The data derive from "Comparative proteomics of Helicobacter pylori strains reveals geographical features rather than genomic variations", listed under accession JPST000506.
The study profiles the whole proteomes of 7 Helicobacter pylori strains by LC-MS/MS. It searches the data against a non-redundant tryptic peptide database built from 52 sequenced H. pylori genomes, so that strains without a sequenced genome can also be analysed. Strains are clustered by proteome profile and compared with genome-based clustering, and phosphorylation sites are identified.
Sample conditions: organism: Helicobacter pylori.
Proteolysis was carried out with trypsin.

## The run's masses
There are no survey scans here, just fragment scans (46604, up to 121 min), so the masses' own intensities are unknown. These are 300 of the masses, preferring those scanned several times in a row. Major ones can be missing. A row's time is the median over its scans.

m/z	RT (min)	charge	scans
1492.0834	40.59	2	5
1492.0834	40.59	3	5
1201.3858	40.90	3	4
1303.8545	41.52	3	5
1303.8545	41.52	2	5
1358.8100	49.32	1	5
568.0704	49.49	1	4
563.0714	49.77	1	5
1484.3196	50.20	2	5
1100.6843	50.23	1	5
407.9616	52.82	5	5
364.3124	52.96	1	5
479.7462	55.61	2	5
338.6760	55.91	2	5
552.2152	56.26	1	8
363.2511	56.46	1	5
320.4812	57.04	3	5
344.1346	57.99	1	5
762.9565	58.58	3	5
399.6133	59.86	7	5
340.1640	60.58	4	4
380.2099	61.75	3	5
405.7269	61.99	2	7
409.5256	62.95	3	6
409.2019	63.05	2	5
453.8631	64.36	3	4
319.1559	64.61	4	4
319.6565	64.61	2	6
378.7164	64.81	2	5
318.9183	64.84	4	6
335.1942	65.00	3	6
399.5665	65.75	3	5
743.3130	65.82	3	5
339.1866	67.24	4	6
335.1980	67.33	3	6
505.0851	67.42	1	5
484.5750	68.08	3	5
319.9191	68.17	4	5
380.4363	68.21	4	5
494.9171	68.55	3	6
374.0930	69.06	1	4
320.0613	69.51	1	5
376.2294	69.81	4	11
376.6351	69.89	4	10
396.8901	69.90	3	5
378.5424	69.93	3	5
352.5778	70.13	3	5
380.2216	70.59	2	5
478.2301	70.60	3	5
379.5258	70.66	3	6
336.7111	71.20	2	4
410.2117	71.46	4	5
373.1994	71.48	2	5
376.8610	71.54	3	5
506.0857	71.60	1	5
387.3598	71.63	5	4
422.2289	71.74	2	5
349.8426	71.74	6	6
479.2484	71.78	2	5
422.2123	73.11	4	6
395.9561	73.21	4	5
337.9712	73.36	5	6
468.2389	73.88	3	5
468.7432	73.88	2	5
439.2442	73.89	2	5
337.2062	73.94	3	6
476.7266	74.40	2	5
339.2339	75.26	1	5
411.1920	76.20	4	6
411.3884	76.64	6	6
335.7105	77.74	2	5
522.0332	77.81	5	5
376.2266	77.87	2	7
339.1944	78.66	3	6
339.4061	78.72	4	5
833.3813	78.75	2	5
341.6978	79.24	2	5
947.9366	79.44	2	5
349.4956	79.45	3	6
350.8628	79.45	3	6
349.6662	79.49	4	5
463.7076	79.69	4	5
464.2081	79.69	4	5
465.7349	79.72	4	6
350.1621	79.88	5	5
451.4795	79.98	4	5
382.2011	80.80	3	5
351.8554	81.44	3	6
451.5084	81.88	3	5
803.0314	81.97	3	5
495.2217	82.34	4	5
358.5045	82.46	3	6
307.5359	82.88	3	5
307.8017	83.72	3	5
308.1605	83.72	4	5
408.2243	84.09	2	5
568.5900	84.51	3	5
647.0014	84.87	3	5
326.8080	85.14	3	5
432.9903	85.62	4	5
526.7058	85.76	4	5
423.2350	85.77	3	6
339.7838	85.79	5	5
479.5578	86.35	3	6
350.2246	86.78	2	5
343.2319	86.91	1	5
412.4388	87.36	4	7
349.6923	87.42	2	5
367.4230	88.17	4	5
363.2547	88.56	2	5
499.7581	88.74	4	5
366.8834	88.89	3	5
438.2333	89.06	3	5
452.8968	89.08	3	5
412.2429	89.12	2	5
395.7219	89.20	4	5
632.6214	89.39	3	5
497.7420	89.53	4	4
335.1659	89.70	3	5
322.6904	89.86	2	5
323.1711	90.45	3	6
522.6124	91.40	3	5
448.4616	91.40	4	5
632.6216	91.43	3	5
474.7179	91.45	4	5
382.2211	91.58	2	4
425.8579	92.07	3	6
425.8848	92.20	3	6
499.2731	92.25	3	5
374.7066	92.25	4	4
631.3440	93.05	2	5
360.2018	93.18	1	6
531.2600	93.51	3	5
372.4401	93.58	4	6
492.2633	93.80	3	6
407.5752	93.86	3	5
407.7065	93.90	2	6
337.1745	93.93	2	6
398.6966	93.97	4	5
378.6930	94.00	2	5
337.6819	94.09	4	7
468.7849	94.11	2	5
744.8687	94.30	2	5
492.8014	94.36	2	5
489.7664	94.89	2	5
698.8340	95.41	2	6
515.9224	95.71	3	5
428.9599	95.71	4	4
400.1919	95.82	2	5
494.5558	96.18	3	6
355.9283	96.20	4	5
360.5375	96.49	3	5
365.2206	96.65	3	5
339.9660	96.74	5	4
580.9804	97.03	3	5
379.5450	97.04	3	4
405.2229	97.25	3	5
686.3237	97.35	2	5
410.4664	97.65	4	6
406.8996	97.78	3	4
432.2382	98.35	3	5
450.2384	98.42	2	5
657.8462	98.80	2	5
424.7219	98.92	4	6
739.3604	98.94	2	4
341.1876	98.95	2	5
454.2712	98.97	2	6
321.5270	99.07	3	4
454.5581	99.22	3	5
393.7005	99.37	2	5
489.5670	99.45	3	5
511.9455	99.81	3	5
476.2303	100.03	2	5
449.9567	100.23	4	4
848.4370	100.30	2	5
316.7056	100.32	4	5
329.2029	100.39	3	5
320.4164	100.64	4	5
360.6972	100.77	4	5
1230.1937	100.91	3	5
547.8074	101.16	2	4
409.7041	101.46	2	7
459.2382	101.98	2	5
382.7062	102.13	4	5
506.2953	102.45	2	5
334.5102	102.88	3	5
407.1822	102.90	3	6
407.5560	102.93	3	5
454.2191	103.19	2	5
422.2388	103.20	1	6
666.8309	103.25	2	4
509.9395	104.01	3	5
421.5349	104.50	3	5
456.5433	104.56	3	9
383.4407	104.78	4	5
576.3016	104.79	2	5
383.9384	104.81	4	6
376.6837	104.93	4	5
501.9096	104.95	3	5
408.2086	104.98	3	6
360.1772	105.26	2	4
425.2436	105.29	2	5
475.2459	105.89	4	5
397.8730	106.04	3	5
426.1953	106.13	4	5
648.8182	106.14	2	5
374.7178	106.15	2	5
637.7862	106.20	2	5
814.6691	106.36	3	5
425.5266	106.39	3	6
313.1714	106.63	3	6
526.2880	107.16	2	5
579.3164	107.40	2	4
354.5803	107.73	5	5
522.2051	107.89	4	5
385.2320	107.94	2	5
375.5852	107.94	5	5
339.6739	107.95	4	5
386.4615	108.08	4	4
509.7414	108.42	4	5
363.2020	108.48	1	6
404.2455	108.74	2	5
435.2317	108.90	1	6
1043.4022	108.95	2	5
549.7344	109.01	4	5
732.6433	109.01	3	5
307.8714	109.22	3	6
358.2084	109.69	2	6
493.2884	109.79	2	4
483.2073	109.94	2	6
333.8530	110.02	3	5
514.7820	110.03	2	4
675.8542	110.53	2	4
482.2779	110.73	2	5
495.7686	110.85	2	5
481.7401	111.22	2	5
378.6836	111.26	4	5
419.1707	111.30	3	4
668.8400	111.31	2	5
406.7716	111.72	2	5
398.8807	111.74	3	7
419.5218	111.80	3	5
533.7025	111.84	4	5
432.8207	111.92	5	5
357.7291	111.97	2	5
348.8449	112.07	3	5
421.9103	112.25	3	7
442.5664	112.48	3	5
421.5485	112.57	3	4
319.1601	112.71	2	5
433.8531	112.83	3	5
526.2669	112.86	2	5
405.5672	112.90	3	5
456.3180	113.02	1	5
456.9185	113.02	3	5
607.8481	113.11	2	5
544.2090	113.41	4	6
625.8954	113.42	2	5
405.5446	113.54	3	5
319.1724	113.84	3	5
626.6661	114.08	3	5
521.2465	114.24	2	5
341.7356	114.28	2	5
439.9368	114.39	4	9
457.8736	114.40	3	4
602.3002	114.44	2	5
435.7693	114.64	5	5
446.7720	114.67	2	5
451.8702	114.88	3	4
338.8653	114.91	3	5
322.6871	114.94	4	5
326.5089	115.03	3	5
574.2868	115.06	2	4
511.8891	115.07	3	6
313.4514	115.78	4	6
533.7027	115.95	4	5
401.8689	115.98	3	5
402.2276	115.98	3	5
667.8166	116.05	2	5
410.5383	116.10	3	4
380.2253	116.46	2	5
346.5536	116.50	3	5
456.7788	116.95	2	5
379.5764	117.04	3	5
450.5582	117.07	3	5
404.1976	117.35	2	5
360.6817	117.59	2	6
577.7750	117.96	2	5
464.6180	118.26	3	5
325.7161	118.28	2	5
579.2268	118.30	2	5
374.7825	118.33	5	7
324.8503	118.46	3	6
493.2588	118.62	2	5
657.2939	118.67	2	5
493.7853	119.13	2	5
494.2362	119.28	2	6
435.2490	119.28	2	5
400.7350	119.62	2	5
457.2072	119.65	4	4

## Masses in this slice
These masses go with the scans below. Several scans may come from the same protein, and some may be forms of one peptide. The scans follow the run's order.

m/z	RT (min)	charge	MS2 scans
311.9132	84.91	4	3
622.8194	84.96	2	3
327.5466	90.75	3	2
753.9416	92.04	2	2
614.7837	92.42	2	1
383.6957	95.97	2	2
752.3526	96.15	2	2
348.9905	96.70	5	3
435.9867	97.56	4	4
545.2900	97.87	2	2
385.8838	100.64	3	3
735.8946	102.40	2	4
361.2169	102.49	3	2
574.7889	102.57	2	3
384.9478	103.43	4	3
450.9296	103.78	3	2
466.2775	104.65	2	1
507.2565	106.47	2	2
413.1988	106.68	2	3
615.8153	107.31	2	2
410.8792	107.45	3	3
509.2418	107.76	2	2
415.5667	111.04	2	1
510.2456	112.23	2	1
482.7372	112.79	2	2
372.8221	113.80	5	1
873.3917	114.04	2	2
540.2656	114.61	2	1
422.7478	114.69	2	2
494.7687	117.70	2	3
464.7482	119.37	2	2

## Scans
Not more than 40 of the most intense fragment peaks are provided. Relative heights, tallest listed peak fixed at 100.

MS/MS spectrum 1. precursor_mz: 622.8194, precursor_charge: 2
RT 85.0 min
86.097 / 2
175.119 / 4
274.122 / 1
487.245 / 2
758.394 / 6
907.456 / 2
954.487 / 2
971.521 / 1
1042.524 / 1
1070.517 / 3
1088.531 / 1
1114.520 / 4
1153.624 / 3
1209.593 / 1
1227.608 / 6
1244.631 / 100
Call: IC(cam)GRPHSVYR [highly likely, 90%]
Source protein: Small ribosomal subunit protein uS14 (rpsZ, P56021)
Fragment annotation: 86.097 immonium L/I; 175.119 y1; 274.122 b2; 487.245 b4; 758.394 y6; 907.456 b8; 954.487 y8-NH3; 971.521 y8; 1042.524 a9; 1070.517 b9; 1114.520 y9-NH3; 1244.631 prec

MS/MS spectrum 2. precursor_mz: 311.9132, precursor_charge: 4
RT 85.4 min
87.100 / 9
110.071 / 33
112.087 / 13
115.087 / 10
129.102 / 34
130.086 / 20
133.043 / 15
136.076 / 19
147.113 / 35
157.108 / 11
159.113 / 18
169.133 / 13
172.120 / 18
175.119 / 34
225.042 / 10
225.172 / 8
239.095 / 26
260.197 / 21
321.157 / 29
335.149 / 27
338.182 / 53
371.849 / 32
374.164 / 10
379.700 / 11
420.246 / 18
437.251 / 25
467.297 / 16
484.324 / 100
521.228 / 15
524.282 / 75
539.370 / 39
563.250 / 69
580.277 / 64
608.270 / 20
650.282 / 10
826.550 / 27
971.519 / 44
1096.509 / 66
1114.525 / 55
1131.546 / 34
Call: IC(cam)GRPHSVYR [almost certain, 99%]
Source protein: Small ribosomal subunit protein uS14 (rpsZ, P56021)
Fragment annotation: 110.071 immonium H; 112.087 immonium R-NH3; 133.043 immonium C(cam); 136.076 immonium Y; 157.108 y1-H2O; 175.119 y1; 321.157 y2-NH3; 338.182 y2; 379.700 y6^2; 437.251 y3; 524.282 y4; 971.519 y8; 1114.525 y9-NH3; 1131.546 y9

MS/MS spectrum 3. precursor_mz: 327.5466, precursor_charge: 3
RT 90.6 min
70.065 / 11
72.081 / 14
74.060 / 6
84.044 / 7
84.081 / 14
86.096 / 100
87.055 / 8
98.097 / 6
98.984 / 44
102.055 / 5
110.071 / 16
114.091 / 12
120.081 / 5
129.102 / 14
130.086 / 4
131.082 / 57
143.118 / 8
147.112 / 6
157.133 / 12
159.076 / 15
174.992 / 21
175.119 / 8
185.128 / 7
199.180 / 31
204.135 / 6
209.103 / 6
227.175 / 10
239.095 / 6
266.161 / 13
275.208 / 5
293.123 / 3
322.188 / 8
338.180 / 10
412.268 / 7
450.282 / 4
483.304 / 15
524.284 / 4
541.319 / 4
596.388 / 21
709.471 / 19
Call: SALLLAHKK [about even, 50%] / SAILLAHKK [about even, 50%]
The sequence fits with Ile and with Leu.
Source protein: SH3 domain-containing protein (F7218_02150, A0A7K1NZ34)
Fragment annotation (first sequence): 74.060 y1^2; 84.081 immonium K-NH3; 86.096 immonium L/I; 110.071 immonium H; 129.102 y1-H2O; 130.086 y1-NH3; 131.082 a2; 147.112 y1; 157.133 int AL-CO; 159.076 b2; 185.128 int AL; 199.180 int LL-CO; 209.103 int AH; 227.175 int LL; 266.161 int HK; 275.208 y2; 322.188 int LAH; 412.268 y3; 450.282 int LAHK; 483.304 y4; 596.388 y5; 709.471 y6

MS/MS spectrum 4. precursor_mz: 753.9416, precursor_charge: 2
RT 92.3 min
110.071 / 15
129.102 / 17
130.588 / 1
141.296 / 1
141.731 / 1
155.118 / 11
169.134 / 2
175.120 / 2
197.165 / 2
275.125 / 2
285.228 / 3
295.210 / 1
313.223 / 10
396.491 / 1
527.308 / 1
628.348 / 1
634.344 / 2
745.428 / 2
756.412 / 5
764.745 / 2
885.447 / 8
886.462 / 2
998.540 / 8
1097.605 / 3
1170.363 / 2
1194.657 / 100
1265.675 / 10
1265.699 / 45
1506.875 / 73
Call: KIAPVIEQTSHKR [almost certain, 99%]
Source protein: Beta sliding clamp (dnaN, O25242)
Fragment annotation: 110.071 immonium H; 175.120 y1; 285.228 a3; 295.210 b3-H2O; 313.223 b3; 527.308 y4; 628.348 y5; 745.428 prec-NH3^2; 756.412 y6; 885.447 y7; 998.540 y8; 1097.605 y9; 1194.657 y10; 1265.699 y11; 1506.875 prec

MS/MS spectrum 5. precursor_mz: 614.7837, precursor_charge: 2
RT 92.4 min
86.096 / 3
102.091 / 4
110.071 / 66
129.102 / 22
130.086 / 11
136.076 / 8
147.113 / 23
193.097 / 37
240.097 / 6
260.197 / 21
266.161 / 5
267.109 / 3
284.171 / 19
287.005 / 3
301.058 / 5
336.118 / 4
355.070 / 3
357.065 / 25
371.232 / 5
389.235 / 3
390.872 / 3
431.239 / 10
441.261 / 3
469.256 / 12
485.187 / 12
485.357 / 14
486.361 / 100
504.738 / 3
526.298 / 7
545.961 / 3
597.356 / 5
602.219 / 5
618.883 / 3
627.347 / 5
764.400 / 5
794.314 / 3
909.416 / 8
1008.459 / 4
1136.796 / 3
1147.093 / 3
Call: GYDEHTHELK [almost certain, 99%]
Source protein: L-glutamate gamma-semialdehyde dehydrogenase (A0A6F8ESG6)
Fragment annotation: 86.096 immonium L/I; 110.071 immonium H; 129.102 y1-H2O; 130.086 y1-NH3; 136.076 immonium Y; 147.113 y1; 193.097 a2; 260.197 y2; 267.109 int EH; 336.118 b3; 371.232 y3-H2O; 389.235 y3; 485.187 b8^2; 504.738 y8^2; 526.298 y4; 602.219 b5; 627.347 y5; 764.400 y6; 1008.459 y8

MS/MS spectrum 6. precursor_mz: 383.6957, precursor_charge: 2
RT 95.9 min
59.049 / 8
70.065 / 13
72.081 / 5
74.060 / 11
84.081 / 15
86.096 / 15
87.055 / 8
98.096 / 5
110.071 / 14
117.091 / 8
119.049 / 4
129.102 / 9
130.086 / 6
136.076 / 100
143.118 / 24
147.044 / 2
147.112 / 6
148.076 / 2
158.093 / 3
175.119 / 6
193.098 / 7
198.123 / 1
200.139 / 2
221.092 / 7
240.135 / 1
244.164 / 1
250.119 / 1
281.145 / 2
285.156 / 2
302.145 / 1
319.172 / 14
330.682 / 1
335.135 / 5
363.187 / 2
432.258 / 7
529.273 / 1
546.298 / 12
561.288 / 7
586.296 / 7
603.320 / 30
Call: YGNLGSR [almost certain, 99%]
Source protein: L-glutamate gamma-semialdehyde dehydrogenase (A0A6F8ESG6)
Fragment annotation: 86.096 immonium L/I; 87.055 immonium N; 136.076 immonium Y; 158.093 y1-NH3; 175.119 y1; 193.098 a2; 221.092 b2; 285.156 int GNL; 302.145 y3-NH3; 319.172 y3; 335.135 b3; 432.258 y4; 529.273 y5-NH3; 546.298 y5; 586.296 y6-NH3; 603.320 y6

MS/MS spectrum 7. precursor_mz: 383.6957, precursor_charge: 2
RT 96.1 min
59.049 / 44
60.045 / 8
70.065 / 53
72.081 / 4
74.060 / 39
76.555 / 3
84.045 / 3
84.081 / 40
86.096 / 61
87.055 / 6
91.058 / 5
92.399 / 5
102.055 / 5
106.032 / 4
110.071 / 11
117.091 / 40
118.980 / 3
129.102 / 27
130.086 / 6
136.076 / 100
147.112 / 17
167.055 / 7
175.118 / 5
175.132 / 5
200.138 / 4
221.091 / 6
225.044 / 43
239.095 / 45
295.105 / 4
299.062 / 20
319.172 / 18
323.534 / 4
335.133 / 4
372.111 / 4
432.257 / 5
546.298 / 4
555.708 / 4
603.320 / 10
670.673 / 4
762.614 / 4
Same precursor as scan 6 and at about the same time. The peaks in common include scan 6's b2, b3, y1, y3, y4, y5 and y6.
Call: YGNLGSR [almost certain, 98%]
Source protein: L-glutamate gamma-semialdehyde dehydrogenase (A0A6F8ESG6)
Fragment annotation: 60.045 immonium S; 86.096 immonium L/I; 87.055 immonium N; 136.076 immonium Y; 175.118 y1; 221.091 b2; 319.172 y3; 335.133 b3; 432.257 y4; 546.298 y5; 603.320 y6

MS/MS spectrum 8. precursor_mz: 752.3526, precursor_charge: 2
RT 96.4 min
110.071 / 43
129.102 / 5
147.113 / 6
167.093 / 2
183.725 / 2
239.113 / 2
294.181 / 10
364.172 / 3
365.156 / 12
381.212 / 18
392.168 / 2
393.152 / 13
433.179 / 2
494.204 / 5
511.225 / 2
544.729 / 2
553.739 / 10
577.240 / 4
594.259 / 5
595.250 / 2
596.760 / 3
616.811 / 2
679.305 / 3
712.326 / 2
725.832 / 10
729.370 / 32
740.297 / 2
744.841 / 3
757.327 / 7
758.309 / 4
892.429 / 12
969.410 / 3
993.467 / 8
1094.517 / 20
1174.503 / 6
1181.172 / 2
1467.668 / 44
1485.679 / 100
Call: QSGHTTYPNHSFK [almost certain, 99%]
Source protein: L-glutamate gamma-semialdehyde dehydrogenase (A0A6F8ESG6)
Fragment annotation: 110.071 immonium H; 129.102 y1-H2O; 147.113 y1; 239.113 int HT; 294.181 y2; 381.212 y3; 392.168 b4-H2O; 393.152 b4-NH3; 494.204 b5-NH3; 511.225 b5; 553.739 b10-NH3^2; 594.259 b6-H2O; 595.250 b6-NH3; 596.760 b11-H2O^2; 679.305 b12^2; 729.370 y6; 757.327 b7-H2O; 758.309 b7-NH3; 892.429 y7; 969.410 b9-NH3; 993.467 y8; 1094.517 y9

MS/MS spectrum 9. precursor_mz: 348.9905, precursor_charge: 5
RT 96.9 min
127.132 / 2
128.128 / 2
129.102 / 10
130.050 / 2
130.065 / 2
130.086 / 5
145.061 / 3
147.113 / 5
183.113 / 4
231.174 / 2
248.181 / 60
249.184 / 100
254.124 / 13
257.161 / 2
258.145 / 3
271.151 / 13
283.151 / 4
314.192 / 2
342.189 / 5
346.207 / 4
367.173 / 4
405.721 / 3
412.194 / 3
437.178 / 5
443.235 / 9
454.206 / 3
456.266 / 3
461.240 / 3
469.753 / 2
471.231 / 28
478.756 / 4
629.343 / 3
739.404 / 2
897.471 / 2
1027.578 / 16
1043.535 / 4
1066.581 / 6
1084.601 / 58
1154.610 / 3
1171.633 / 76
Call: NRAEVSGGGRKPWAQK [almost certain, 99%]
Source protein: Large ribosomal subunit protein uL4 (rplD, P56032)
Fragment annotation: 129.102 y1-H2O; 130.086 y1-NH3; 145.061 int SG; 147.113 y1; 254.124 b2-NH3; 257.161 y2-H2O; 258.145 y2-NH3; 271.151 b2; 314.192 a3; 342.189 b3; 346.207 y3; 443.235 a4; 454.206 b4-NH3; 471.231 b4; 629.343 y5; 1027.578 y9; 1084.601 y10; 1154.610 y11-NH3; 1171.633 y11

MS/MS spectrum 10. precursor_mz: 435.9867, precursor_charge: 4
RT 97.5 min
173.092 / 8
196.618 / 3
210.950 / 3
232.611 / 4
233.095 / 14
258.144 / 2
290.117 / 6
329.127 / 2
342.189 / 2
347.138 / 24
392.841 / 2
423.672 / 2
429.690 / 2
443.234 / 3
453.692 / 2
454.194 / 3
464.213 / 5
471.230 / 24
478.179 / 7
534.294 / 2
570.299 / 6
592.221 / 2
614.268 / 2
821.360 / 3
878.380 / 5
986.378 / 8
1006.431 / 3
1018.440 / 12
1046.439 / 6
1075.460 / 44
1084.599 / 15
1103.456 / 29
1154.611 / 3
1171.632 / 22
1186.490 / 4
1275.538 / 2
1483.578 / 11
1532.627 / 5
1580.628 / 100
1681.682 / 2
Same neutral mass as scan 9, at another charge. The peaks in common include scan 9's b3, b4, y10 and y11.
Call: NRAEVSGGGRKPWAQK [highly likely, 90%]
Source protein: Large ribosomal subunit protein uL4 (rplD, P56032)
Fragment annotation: 258.144 y2-NH3; 342.189 b3; 443.234 a4; 471.230 b4; 534.294 y10-NH3^2; 570.299 b5; 1084.599 y10; 1154.611 y11-NH3; 1171.632 y11

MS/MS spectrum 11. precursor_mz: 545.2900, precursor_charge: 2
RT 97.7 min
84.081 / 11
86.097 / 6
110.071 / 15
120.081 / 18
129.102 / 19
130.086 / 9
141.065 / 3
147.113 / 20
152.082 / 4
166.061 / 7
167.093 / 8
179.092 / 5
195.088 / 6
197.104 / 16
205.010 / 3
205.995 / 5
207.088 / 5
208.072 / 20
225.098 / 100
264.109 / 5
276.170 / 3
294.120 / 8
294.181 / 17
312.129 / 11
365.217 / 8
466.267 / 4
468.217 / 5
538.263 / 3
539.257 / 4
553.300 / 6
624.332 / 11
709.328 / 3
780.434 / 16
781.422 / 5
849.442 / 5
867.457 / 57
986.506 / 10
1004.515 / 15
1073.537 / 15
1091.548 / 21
Call: SHSGVASVAFK [almost certain, 99%]
Source protein: a variant or close relative of Aspartokinase (lysC, O25827)
Fragment annotation: 84.081 immonium K-NH3; 110.071 immonium H; 120.081 immonium F; 129.102 y1-H2O; 130.086 y1-NH3; 147.113 y1; 197.104 a2; 207.088 b2-H2O; 225.098 b2; 276.170 y2-H2O; 294.120 b3-H2O; 294.181 y2; 312.129 b3; 365.217 y3; 468.217 b5; 539.257 b6

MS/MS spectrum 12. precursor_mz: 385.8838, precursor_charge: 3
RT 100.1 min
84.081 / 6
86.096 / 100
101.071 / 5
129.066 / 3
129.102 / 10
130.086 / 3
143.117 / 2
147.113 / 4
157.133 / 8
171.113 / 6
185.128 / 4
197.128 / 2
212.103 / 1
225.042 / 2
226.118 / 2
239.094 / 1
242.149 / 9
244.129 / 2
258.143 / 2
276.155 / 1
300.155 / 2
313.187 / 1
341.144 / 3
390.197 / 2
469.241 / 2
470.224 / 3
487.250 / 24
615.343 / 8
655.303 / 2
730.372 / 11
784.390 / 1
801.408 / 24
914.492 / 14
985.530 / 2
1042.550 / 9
Call: IGALADKPNEK [almost certain, 99%]
Source protein: L-glutamate gamma-semialdehyde dehydrogenase (A0A6F8ESG6)
Fragment annotation: 84.081 immonium K-NH3; 86.096 immonium L/I; 101.071 int GA-CO; 129.066 int GA; 129.102 y1-H2O; 130.086 y1-NH3; 143.117 a2; 147.113 y1; 157.133 int AL-CO; 171.113 b2; 185.128 int AL; 212.103 int PN; 242.149 b3; 244.129 y4^2; 258.143 y2-H2O; 276.155 y2; 300.155 int LAD; 313.187 int GALA; 341.144 int PNE; 390.197 y3; 469.241 y4-H2O; 470.224 y4-NH3; 487.250 y4; 615.343 y5; 730.372 y6; 801.408 y7; 914.492 y8; 985.530 y9; 1042.550 y10

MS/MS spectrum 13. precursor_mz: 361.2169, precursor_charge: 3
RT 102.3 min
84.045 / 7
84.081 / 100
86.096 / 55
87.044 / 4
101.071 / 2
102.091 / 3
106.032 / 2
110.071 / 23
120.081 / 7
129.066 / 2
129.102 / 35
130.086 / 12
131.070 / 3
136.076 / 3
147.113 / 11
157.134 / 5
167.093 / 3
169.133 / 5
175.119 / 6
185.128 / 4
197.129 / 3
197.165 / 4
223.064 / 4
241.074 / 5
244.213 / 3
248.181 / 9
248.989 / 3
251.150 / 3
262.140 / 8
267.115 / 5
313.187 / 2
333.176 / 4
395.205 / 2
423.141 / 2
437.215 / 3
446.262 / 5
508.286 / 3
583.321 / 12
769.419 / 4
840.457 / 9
Call: KIASVHLADK [almost certain, 99%]
Source protein: L-glutamate gamma-semialdehyde dehydrogenase (A0A6F8ESG6)
Fragment annotation: 84.081 immonium K-NH3; 86.096 immonium L/I; 110.071 immonium H; 129.102 y1-H2O; 130.086 y1-NH3; 147.113 y1; 167.093 y3^2; 262.140 y2; 333.176 y3; 395.205 int ASVH; 437.215 int HLAD; 446.262 y4; 583.321 y5; 769.419 y7; 840.457 y8

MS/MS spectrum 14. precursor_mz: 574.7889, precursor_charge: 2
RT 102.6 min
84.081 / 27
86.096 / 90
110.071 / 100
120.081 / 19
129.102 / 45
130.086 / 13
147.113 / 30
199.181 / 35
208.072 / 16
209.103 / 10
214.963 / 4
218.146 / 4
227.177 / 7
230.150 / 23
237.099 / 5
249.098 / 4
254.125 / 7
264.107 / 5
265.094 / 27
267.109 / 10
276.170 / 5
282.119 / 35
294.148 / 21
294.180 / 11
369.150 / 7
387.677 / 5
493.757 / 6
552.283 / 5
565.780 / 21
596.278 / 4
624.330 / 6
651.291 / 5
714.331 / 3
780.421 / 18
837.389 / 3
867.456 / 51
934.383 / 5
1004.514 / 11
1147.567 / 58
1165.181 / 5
Call: (cam)-SHSGVASTAFK [about even, 60%] / SH(cam)SGVASTAFK [less likely, 20%]
The peaks do not settle the modification site.
Source protein: a variant or close relative of Aspartokinase (lysC, O25827), if the peptide is right
Fragment annotation (first sequence): 84.081 immonium K-NH3; 110.071 immonium H; 120.081 immonium F; 129.102 y1-H2O; 130.086 y1-NH3; 147.113 y1; 254.125 a2; 264.107 b2-H2O; 276.170 y2-H2O; 282.119 b2; 294.180 y2; 369.150 b3; 493.757 y10-H2O^2; 565.780 prec-H2O^2; 596.278 b6; 624.330 y6; 780.421 y8; 837.389 b9-H2O; 867.456 y9; 1004.514 y10

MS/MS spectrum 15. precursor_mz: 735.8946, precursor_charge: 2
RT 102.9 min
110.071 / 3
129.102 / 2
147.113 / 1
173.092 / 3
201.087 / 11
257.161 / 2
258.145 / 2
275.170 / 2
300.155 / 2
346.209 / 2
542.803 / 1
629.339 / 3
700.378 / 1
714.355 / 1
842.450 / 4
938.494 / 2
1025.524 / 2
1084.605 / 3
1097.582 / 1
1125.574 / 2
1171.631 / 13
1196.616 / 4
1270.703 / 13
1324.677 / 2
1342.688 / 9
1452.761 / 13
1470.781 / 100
Against scan 9, this peptide measures about 270.14 Da lighter. The peaks in common include scan 9's y1, y3, y5, y10 and y11. Moved by the same mass: that scan's b4 to 201.087 (b2 here).
Call: AEVSGGGRKPWAQK [almost certain, 99%]
Source protein: Large ribosomal subunit protein uL4 (rplD, P56032)
Fragment annotation: 129.102 y1-H2O; 147.113 y1; 173.092 a2; 201.087 b2; 257.161 y2-H2O; 258.145 y2-NH3; 275.170 y2; 300.155 b3; 346.209 y3; 542.803 y10^2; 629.339 y5; 700.378 y13^2; 714.355 b8; 842.450 b9; 1084.605 y10; 1097.582 a11; 1125.574 b11; 1171.631 y11; 1196.616 b12; 1270.703 y12; 1324.677 b13; 1470.781 prec

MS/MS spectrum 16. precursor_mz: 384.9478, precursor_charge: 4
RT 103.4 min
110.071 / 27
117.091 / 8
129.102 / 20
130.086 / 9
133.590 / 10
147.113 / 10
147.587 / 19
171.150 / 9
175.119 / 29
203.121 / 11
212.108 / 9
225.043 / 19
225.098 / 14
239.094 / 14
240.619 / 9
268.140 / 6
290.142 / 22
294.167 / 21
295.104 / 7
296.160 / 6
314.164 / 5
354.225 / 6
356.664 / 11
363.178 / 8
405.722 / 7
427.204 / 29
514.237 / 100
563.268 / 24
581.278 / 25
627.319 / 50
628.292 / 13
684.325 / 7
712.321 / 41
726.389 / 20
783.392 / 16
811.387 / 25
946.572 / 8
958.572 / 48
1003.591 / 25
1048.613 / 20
Call: RHEGTMVVISHDR [almost certain, 99%]
Source protein: Probable ATP-binding protein YbiT (HG562_02675, A0AAE7TSG8)
Fragment annotation: 110.071 immonium H; 147.587 b2^2; 175.119 y1; 212.108 b3^2; 225.098 int SH; 240.619 b4^2; 290.142 y2; 294.167 b2; 314.164 y5^2; 356.664 b6^2; 427.204 y3; 514.237 y4; 563.268 b5-H2O; 581.278 b5; 627.319 y5; 684.325 a6; 712.321 b6; 726.389 y6; 783.392 a7; 811.387 b7

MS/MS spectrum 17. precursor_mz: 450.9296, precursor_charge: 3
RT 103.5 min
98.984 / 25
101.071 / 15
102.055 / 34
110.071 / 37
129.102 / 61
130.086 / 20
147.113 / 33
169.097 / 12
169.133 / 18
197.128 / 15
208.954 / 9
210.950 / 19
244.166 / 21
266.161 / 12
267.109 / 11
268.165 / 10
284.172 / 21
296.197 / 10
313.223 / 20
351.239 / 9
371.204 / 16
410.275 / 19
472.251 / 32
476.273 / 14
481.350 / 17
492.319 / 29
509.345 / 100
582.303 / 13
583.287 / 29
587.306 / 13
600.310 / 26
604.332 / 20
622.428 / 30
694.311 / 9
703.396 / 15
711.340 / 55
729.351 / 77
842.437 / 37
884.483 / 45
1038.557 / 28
Against scan 4, the neutral mass is about 156.10 Da lighter. The peaks in common include scan 4's b3. Shifted by that mass: that scan's y4 to 371.204 (y3 here), y5 to 472.251 (y4 here), y6 to 600.310 (y5 here), y7 to 729.351 (y6 here), y8 to 842.437 (y7 here).
Call: KIAPVIEQTSHK [almost certain, 99%]
Source protein: Beta sliding clamp (dnaN, O25242)
Fragment annotation: 101.071 immonium Q; 102.055 immonium E; 110.071 immonium H; 129.102 y1-H2O; 130.086 y1-NH3; 147.113 y1; 169.097 int AP; 197.128 b4-NH3^2; 266.161 y2-H2O; 268.165 int APV; 284.172 y2; 296.197 b3-NH3; 313.223 b3; 371.204 y3; 410.275 b4; 472.251 y4; 481.350 a5; 492.319 b5-NH3; 509.345 b5; 582.303 y5-H2O; 583.287 y5-NH3; 600.310 y5; 622.428 b6; 711.340 y6-H2O; 729.351 y6; 842.437 y7; 1038.557 y9

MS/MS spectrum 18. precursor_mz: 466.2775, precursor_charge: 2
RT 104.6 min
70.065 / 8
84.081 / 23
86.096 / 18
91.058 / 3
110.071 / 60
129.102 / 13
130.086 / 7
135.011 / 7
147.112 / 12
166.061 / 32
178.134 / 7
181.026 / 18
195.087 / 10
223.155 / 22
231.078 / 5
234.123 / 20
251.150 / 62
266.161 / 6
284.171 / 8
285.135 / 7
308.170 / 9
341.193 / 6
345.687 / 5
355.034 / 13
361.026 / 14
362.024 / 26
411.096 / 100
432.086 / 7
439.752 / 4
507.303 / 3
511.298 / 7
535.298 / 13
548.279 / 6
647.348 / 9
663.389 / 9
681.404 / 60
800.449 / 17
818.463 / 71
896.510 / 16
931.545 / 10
Call: not identified

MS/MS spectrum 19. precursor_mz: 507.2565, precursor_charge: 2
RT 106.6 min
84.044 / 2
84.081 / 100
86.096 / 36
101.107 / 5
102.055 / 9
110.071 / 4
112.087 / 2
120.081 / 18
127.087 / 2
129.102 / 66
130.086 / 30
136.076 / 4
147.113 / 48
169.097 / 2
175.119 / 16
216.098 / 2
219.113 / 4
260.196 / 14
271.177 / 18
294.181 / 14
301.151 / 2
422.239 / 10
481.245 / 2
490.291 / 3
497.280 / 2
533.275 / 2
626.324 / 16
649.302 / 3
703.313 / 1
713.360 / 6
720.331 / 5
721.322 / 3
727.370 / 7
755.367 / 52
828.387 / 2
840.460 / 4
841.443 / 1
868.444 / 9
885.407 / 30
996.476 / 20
Call: KGDYQGAFK [almost certain, 99%]
Source protein: Beta-lactamase (HG562_03760, A0AAE7P6S6)
Fragment annotation: 84.044 immonium Q-NH3; 84.081 immonium K-NH3; 101.107 a1; 120.081 immonium F; 129.102 y1-H2O; 130.086 y1-NH3; 136.076 immonium Y; 147.113 y1; 169.097 b2-NH3; 294.181 y2; 301.151 b3; 422.239 y4; 533.275 y5-NH3; 713.360 y6; 720.331 b7; 828.387 y7; 885.407 y8

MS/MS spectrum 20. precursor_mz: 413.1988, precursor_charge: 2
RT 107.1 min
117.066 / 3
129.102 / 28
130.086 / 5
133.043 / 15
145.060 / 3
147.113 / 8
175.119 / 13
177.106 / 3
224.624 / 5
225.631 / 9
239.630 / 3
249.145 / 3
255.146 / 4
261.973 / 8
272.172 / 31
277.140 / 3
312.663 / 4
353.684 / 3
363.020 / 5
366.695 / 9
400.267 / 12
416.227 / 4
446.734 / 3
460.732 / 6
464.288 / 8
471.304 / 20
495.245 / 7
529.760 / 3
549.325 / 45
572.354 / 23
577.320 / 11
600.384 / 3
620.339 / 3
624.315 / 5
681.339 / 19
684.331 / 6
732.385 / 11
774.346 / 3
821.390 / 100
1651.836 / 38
Call: GSGC(cam)AFVK [highly likely, 85%]
Source protein: SabA N-terminal extracellular adhesion domain-containing protein (BB432_01705, A0AAX0RKH3)
Fragment annotation: 117.066 a2; 129.102 y1-H2O; 130.086 y1-NH3; 133.043 immonium C(cam); 145.060 b2; 147.113 y1; 312.663 y5^2; 464.288 y4; 624.315 y5; 681.339 y6

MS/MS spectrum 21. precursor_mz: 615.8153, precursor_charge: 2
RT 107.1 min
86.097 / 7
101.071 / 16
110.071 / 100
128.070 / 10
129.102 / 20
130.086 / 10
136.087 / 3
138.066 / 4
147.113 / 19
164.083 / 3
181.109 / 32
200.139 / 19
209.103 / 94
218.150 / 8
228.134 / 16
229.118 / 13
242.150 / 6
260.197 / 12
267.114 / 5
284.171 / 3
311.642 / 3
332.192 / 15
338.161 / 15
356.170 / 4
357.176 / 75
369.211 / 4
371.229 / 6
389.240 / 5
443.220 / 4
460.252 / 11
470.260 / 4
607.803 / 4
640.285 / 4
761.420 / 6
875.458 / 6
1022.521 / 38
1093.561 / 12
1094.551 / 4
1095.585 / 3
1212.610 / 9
Call: HAFNSTIQNAK [almost certain, 99%]
Source protein: Jhp0562-like protein (H6VYU7)
Fragment annotation: 86.097 immonium L/I; 101.071 immonium Q; 110.071 immonium H; 129.102 y1-H2O; 130.086 y1-NH3; 147.113 y1; 181.109 a2; 200.139 y2-H2O; 209.103 b2; 218.150 y2; 242.150 int IQ; 332.192 y3; 338.161 b3-H2O; 356.170 b3; 443.220 y4-NH3; 460.252 y4; 640.285 b6-H2O; 761.420 y7; 875.458 y8; 1022.521 y9; 1093.561 y10

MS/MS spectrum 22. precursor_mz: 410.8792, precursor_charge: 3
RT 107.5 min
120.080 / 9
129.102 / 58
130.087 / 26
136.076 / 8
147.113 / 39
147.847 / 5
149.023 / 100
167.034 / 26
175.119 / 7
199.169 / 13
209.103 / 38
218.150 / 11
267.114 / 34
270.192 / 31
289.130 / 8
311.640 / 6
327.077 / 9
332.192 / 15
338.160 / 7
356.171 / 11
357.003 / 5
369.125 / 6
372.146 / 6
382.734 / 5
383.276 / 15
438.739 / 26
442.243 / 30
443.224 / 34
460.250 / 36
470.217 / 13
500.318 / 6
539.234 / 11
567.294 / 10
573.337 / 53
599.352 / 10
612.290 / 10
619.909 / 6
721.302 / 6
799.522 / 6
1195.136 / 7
Same neutral mass as scan 21, at another charge and at about the same time. Recurring here: scan 21's b2, b3, y1, y2, y3 and y4.
Call: HAFNSTIQNAK [almost certain, 99%]
Source protein: Jhp0562-like protein (H6VYU7)
Fragment annotation: 120.080 immonium F; 129.102 y1-H2O; 130.087 y1-NH3; 147.113 y1; 209.103 b2; 218.150 y2; 332.192 y3; 338.160 b3-H2O; 356.171 b3; 442.243 y4-H2O; 443.224 y4-NH3; 460.250 y4; 470.217 b4; 539.234 b5-H2O; 573.337 y5

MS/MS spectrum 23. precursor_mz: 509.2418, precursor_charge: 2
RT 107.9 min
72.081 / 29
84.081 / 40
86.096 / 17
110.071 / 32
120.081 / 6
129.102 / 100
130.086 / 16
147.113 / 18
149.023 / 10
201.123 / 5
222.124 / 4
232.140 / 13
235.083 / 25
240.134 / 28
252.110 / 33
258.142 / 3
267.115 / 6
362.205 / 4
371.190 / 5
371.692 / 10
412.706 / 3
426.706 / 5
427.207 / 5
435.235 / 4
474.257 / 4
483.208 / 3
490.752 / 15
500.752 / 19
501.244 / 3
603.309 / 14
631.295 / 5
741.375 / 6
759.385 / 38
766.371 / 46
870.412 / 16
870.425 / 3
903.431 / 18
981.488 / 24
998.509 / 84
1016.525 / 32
Call: NHYELEGR [more likely than not, 80%]
Source protein: UDP-4-amino-4,6-dideoxy-N-acetyl-beta-L-altrosamine N-acetyltransferase (pseH, O25094), if the peptide is right
Fragment annotation: 86.096 immonium L/I; 110.071 immonium H; 232.140 y2; 235.083 b2-NH3; 252.110 b2; 603.309 y5; 766.371 y6; 903.431 y7

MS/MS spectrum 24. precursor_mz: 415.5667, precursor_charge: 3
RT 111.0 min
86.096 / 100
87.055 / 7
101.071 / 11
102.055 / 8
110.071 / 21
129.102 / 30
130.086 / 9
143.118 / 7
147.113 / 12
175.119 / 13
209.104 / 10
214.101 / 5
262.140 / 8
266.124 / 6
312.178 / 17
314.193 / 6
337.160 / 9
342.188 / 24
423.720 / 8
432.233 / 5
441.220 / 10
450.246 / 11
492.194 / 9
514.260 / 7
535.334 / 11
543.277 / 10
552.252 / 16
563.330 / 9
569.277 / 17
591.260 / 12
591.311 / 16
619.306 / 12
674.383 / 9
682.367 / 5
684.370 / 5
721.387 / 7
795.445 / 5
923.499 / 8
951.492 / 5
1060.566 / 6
Call: IAHQLLQEHR [almost certain, 99%]
Source protein: Dephospho-CoA kinase (coaE, O25502)
Fragment annotation: 86.096 immonium L/I; 101.071 immonium Q; 102.055 immonium E; 110.071 immonium H; 175.119 y1; 209.104 int AH; 266.124 int HQ; 312.178 y2; 337.160 int AHQ; 432.233 b4-H2O; 441.220 y3; 450.246 b4; 535.334 a5; 552.252 y4-NH3; 563.330 b5; 569.277 y4; 682.367 y5; 795.445 y6; 923.499 y7; 1060.566 y8

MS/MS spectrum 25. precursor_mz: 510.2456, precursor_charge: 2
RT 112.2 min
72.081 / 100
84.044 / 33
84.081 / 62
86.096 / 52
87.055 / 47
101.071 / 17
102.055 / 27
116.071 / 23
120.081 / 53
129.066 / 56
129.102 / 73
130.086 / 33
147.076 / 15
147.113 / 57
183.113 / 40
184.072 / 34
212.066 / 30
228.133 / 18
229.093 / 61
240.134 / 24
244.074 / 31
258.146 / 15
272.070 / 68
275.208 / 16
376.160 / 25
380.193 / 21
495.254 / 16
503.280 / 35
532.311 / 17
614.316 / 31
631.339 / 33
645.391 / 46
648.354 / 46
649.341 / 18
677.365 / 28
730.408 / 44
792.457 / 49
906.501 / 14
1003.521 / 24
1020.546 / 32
Call: EC(cam)VQNLEK [almost certain, 99%]
Source protein: Methyl-accepting chemotaxis protein (EGW01_07350, A0A3N5CDL4)
Fragment annotation: 72.081 immonium V; 84.044 immonium E-H2O; 84.081 immonium K-NH3; 86.096 immonium L/I; 87.055 immonium N; 101.071 immonium Q; 102.055 a1; 129.102 y1-H2O; 130.086 y1-NH3; 147.113 y1; 258.146 y2-H2O; 272.070 b2-H2O; 503.280 y4; 614.316 y5-NH3; 631.339 y5; 730.408 y6

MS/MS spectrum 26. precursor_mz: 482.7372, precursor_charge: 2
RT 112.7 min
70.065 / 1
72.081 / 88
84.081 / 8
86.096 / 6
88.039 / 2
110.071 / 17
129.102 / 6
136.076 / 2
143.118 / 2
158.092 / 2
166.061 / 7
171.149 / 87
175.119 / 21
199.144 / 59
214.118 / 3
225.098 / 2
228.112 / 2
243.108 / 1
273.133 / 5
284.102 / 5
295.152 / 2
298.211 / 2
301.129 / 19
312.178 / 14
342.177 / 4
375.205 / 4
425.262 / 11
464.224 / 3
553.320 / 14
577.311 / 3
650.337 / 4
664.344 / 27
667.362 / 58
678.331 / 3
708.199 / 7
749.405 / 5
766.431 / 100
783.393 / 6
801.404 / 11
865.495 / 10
Call: YHSLMASR [almost certain, 99%]
Source protein: a variant or close relative of Aminodeoxychorismate/anthranilate synthase component II (B0X64_03995, A0A2A6WNI2)
Fragment annotation: 86.096 immonium L/I; 110.071 immonium H; 136.076 immonium Y; 158.092 y1-NH3; 175.119 y1; 273.133 a2; 301.129 b2; 464.224 y4; 577.311 y5; 664.344 y6; 783.393 y7-H2O; 801.404 y7
Probably co-isolated: VVVNQLHR/2 at m/z 482.79, with 199.144 b2; 298.211 b3; 312.178 y2; 425.262 y3; 553.320 y4; 667.362 y5; 766.431 y6; 865.495 y7

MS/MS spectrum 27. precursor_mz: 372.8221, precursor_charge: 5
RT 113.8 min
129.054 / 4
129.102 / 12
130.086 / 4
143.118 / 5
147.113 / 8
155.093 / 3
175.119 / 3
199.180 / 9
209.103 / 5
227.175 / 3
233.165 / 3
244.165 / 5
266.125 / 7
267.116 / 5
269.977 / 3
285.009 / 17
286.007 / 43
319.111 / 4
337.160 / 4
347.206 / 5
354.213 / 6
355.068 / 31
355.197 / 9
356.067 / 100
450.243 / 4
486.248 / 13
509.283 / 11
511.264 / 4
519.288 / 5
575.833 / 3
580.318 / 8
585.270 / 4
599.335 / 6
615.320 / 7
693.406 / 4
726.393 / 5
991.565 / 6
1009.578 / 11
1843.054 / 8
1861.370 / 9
Call: KRNESKPTILLAHQPK [highly likely, 90%]
Source protein: Uncharacterized metallophosphoesterase HP_1044 (HP_1044, O25685)
Fragment annotation: 129.102 y1-H2O; 130.086 y1-NH3; 147.113 y1; 244.165 y2; 347.206 y6^2; 354.213 y3-H2O; 355.197 y3-NH3; 509.283 y4; 511.264 b4-NH3; 519.288 b9-NH3^2; 575.833 b10-NH3^2; 580.318 y5; 615.320 b5; 693.406 y6; 726.393 b6-NH3

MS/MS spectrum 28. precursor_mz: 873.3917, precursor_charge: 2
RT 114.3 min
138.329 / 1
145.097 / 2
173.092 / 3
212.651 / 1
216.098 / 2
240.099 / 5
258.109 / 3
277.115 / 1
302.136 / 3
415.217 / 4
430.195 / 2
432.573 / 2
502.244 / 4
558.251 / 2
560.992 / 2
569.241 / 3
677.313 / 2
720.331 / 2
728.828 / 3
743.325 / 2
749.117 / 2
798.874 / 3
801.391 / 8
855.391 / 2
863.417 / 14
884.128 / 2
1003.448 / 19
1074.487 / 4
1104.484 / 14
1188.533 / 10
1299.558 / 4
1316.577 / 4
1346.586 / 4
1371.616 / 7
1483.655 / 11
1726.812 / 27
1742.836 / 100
Call: TAEQQNASDAEVSHMK [almost certain, 99%]
Source protein: DUF465 domain-containing protein (AA973_05620, A0A024C2Q9)
Fragment annotation: 145.097 a2; 173.092 b2; 302.136 b3; 415.217 y3; 430.195 b4; 502.244 y4; 558.251 b5; 743.325 b7; 801.391 y7; 1003.448 y9; 1074.487 y10; 1188.533 y11; 1299.558 y12-NH3; 1316.577 y12

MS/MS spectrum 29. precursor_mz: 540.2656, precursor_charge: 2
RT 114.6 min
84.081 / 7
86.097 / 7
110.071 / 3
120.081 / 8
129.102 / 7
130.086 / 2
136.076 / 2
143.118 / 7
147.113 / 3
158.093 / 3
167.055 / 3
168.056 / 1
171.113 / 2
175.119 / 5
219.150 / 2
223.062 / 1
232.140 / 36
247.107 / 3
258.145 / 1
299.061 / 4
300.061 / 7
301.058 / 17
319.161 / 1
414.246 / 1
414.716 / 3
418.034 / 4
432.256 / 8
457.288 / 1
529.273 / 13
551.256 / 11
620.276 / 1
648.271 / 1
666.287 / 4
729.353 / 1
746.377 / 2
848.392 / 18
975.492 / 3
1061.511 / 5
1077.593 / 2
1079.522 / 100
Call: GISRN(deam)GFDGR [almost certain, 99%]
Source protein: a variant or close relative of Large ribosomal subunit protein uL5 (rplE, P56033)
Fragment annotation: 86.097 immonium L/I; 120.081 immonium F; 143.118 a2; 158.093 y1-NH3; 171.113 b2; 175.119 y1; 232.140 y2; 258.145 b3; 414.246 b4; 529.273 b5; 551.256 y5; 648.271 y6-H2O; 666.287 y6; 848.392 b8; 1079.522 prec

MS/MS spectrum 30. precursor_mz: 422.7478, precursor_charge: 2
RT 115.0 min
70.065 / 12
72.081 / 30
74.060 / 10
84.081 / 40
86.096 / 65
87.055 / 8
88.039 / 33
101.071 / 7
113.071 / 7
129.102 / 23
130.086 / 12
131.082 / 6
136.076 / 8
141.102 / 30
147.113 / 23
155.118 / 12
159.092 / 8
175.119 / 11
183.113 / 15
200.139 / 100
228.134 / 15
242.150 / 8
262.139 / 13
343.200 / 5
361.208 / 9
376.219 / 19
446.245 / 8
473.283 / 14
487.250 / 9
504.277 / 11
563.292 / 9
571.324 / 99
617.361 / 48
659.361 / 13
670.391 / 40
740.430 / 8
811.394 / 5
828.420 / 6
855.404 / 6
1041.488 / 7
Call: NILQTQK [highly likely, 90%]
Source protein: Methyl-accepting chemotaxis protein (EGW01_07350, A0A3N5CDL4)
Fragment annotation: 74.060 immonium T; 84.081 immonium K-NH3; 86.096 immonium L/I; 87.055 a1; 101.071 immonium Q; 129.102 y1-H2O; 130.086 y1-NH3; 147.113 y1; 200.139 a2; 228.134 b2; 343.200 int LQT; 376.219 y3; 487.250 y4-NH3; 504.277 y4; 617.361 y5

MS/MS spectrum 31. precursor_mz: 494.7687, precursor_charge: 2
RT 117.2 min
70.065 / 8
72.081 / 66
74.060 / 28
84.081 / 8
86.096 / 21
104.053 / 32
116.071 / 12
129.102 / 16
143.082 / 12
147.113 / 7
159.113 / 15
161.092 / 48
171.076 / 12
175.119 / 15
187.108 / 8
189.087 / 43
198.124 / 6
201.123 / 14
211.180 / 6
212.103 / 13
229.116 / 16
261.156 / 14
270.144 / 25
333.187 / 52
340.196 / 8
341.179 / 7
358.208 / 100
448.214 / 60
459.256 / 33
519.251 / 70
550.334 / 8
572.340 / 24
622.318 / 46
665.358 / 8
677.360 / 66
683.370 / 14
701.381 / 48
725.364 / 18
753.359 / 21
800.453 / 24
Call: TSVEITPNK [almost certain, 99%]
Source protein: Disulfide bond formation protein B (F7218_05750, A0A7K1P163)
Fragment annotation: 70.065 immonium P; 72.081 immonium V; 74.060 a1; 84.081 immonium K-NH3; 86.096 immonium L/I; 129.102 y1-H2O; 147.113 y1; 159.113 int SV-CO; 161.092 a2; 171.076 b2-H2O; 187.108 int SV; 189.087 b2; 201.123 int VE-CO; 212.103 int PN; 229.116 int VE; 261.156 y2; 270.144 b3-H2O; 340.196 y3-H2O; 341.179 y3-NH3; 358.208 y3; 459.256 y4; 572.340 y5; 683.370 y6-H2O; 701.381 y6; 800.453 y7

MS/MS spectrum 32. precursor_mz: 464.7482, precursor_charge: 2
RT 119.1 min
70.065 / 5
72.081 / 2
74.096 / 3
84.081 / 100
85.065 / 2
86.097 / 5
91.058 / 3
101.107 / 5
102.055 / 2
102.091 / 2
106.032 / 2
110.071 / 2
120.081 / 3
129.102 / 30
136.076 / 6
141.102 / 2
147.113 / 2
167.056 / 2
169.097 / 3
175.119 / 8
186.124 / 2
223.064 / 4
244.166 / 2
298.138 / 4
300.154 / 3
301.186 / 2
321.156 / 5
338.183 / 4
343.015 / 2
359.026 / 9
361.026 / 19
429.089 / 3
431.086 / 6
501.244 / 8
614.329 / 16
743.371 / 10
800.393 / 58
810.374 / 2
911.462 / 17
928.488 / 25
Call: KGELYYR [almost certain, 99%]
Source protein: Citrate synthase (gltA, Q9ZN37)
Fragment annotation: 84.081 immonium K-NH3; 86.097 immonium L/I; 101.107 a1; 102.055 immonium E; 136.076 immonium Y; 169.097 b2-NH3; 175.119 y1; 186.124 b2; 298.138 b3-NH3; 300.154 int GEL; 321.156 y2-NH3; 338.183 y2; 501.244 y3; 614.329 y4; 743.371 y5; 800.393 y6; 928.488 prec

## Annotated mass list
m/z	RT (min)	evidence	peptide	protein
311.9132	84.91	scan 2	IC(cam)GRPHSVYR	rpsZ
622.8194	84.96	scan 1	IC(cam)GRPHSVYR	rpsZ
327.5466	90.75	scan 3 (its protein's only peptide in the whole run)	SALLLAHKK (I or L uncertain)	SH3 domain-containing protein (A0A7K1NZ34) (rests on one peptide)
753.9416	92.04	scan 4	KIAPVIEQTSHKR	dnaN
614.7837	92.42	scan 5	GYDEHTHELK	L-glutamate gamma-semialdehyde dehydrogenase (A0A6F8ESG6)
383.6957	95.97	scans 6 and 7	YGNLGSR	L-glutamate gamma-semialdehyde dehydrogenase (A0A6F8ESG6)
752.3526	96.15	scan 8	QSGHTTYPNHSFK	L-glutamate gamma-semialdehyde dehydrogenase (A0A6F8ESG6)
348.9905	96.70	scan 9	NRAEVSGGGRKPWAQK	rplD
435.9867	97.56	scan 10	NRAEVSGGGRKPWAQK	rplD
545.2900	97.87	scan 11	SHSGVASVAFK	a variant or close relative of lysC
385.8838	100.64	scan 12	IGALADKPNEK	L-glutamate gamma-semialdehyde dehydrogenase (A0A6F8ESG6)
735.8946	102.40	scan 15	AEVSGGGRKPWAQK	rplD
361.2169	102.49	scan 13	KIASVHLADK	L-glutamate gamma-semialdehyde dehydrogenase (A0A6F8ESG6)
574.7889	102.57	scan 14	(cam)-SHSGVASTAFK (uncertain)	a variant or close relative of lysC, if the peptide is right
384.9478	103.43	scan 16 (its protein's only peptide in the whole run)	RHEGTMVVISHDR	Probable ATP-binding protein YbiT (A0AAE7TSG8) (rests on one peptide)
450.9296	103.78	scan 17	KIAPVIEQTSHK	dnaN
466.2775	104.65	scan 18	unknown	-
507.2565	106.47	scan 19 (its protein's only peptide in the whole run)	KGDYQGAFK	Beta-lactamase (A0AAE7P6S6) (rests on one peptide)
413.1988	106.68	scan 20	GSGC(cam)AFVK	SabA N-terminal extracellular adhesion domain-containing protein (A0AAX0RKH3)
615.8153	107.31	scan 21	HAFNSTIQNAK	Jhp0562-like protein (H6VYU7)
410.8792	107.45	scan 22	HAFNSTIQNAK	Jhp0562-like protein (H6VYU7)
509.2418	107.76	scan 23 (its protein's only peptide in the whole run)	NHYELEGR (uncertain)	pseH, if the peptide is right (rests on one peptide)
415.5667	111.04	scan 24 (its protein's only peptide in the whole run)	IAHQLLQEHR	coaE (rests on one peptide)
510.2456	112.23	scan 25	EC(cam)VQNLEK	Methyl-accepting chemotaxis protein (A0A3N5CDL4)
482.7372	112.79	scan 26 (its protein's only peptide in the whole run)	YHSLMASR	a variant or close relative of Aminodeoxychorismate/anthranilate synthase component II (A0A2A6WNI2) (rests on one peptide)
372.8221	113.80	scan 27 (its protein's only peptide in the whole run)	KRNESKPTILLAHQPK	HP_1044 (rests on one peptide)
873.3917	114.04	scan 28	TAEQQNASDAEVSHMK	DUF465 domain-containing protein (A0A024C2Q9)
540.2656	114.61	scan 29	GISRN(deam)GFDGR	a variant or close relative of rplE
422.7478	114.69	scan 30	NILQTQK	Methyl-accepting chemotaxis protein (A0A3N5CDL4)
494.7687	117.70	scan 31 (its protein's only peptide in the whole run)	TSVEITPNK	Disulfide bond formation protein B (A0A7K1P163) (rests on one peptide)
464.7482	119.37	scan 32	KGELYYR	gltA

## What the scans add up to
- Scans 4 and 17: 2 peptides of Beta sliding clamp (dnaN, O25242). These scans cover residues 140-152 of its 374 residues.
- Scans 5, 6, 7, 8, 12 and 13: 5 peptides of L-glutamate gamma-semialdehyde dehydrogenase (A0A6F8ESG6). These scans cover residues 465-477, 534-543, 815-825, 990-999 and 1164-1170 of its 1185 residues.
- Scans 9, 10 and 15: 2 peptides of Large ribosomal subunit protein uL4 (rplD, P56032). These scans cover residues 51-66 of its 215 residues.
- Scans 25 and 30: 2 peptides of Methyl-accepting chemotaxis protein (EGW01_07350, A0A3N5CDL4). These scans cover residues 375-381 and 500-507 of its 675 residues.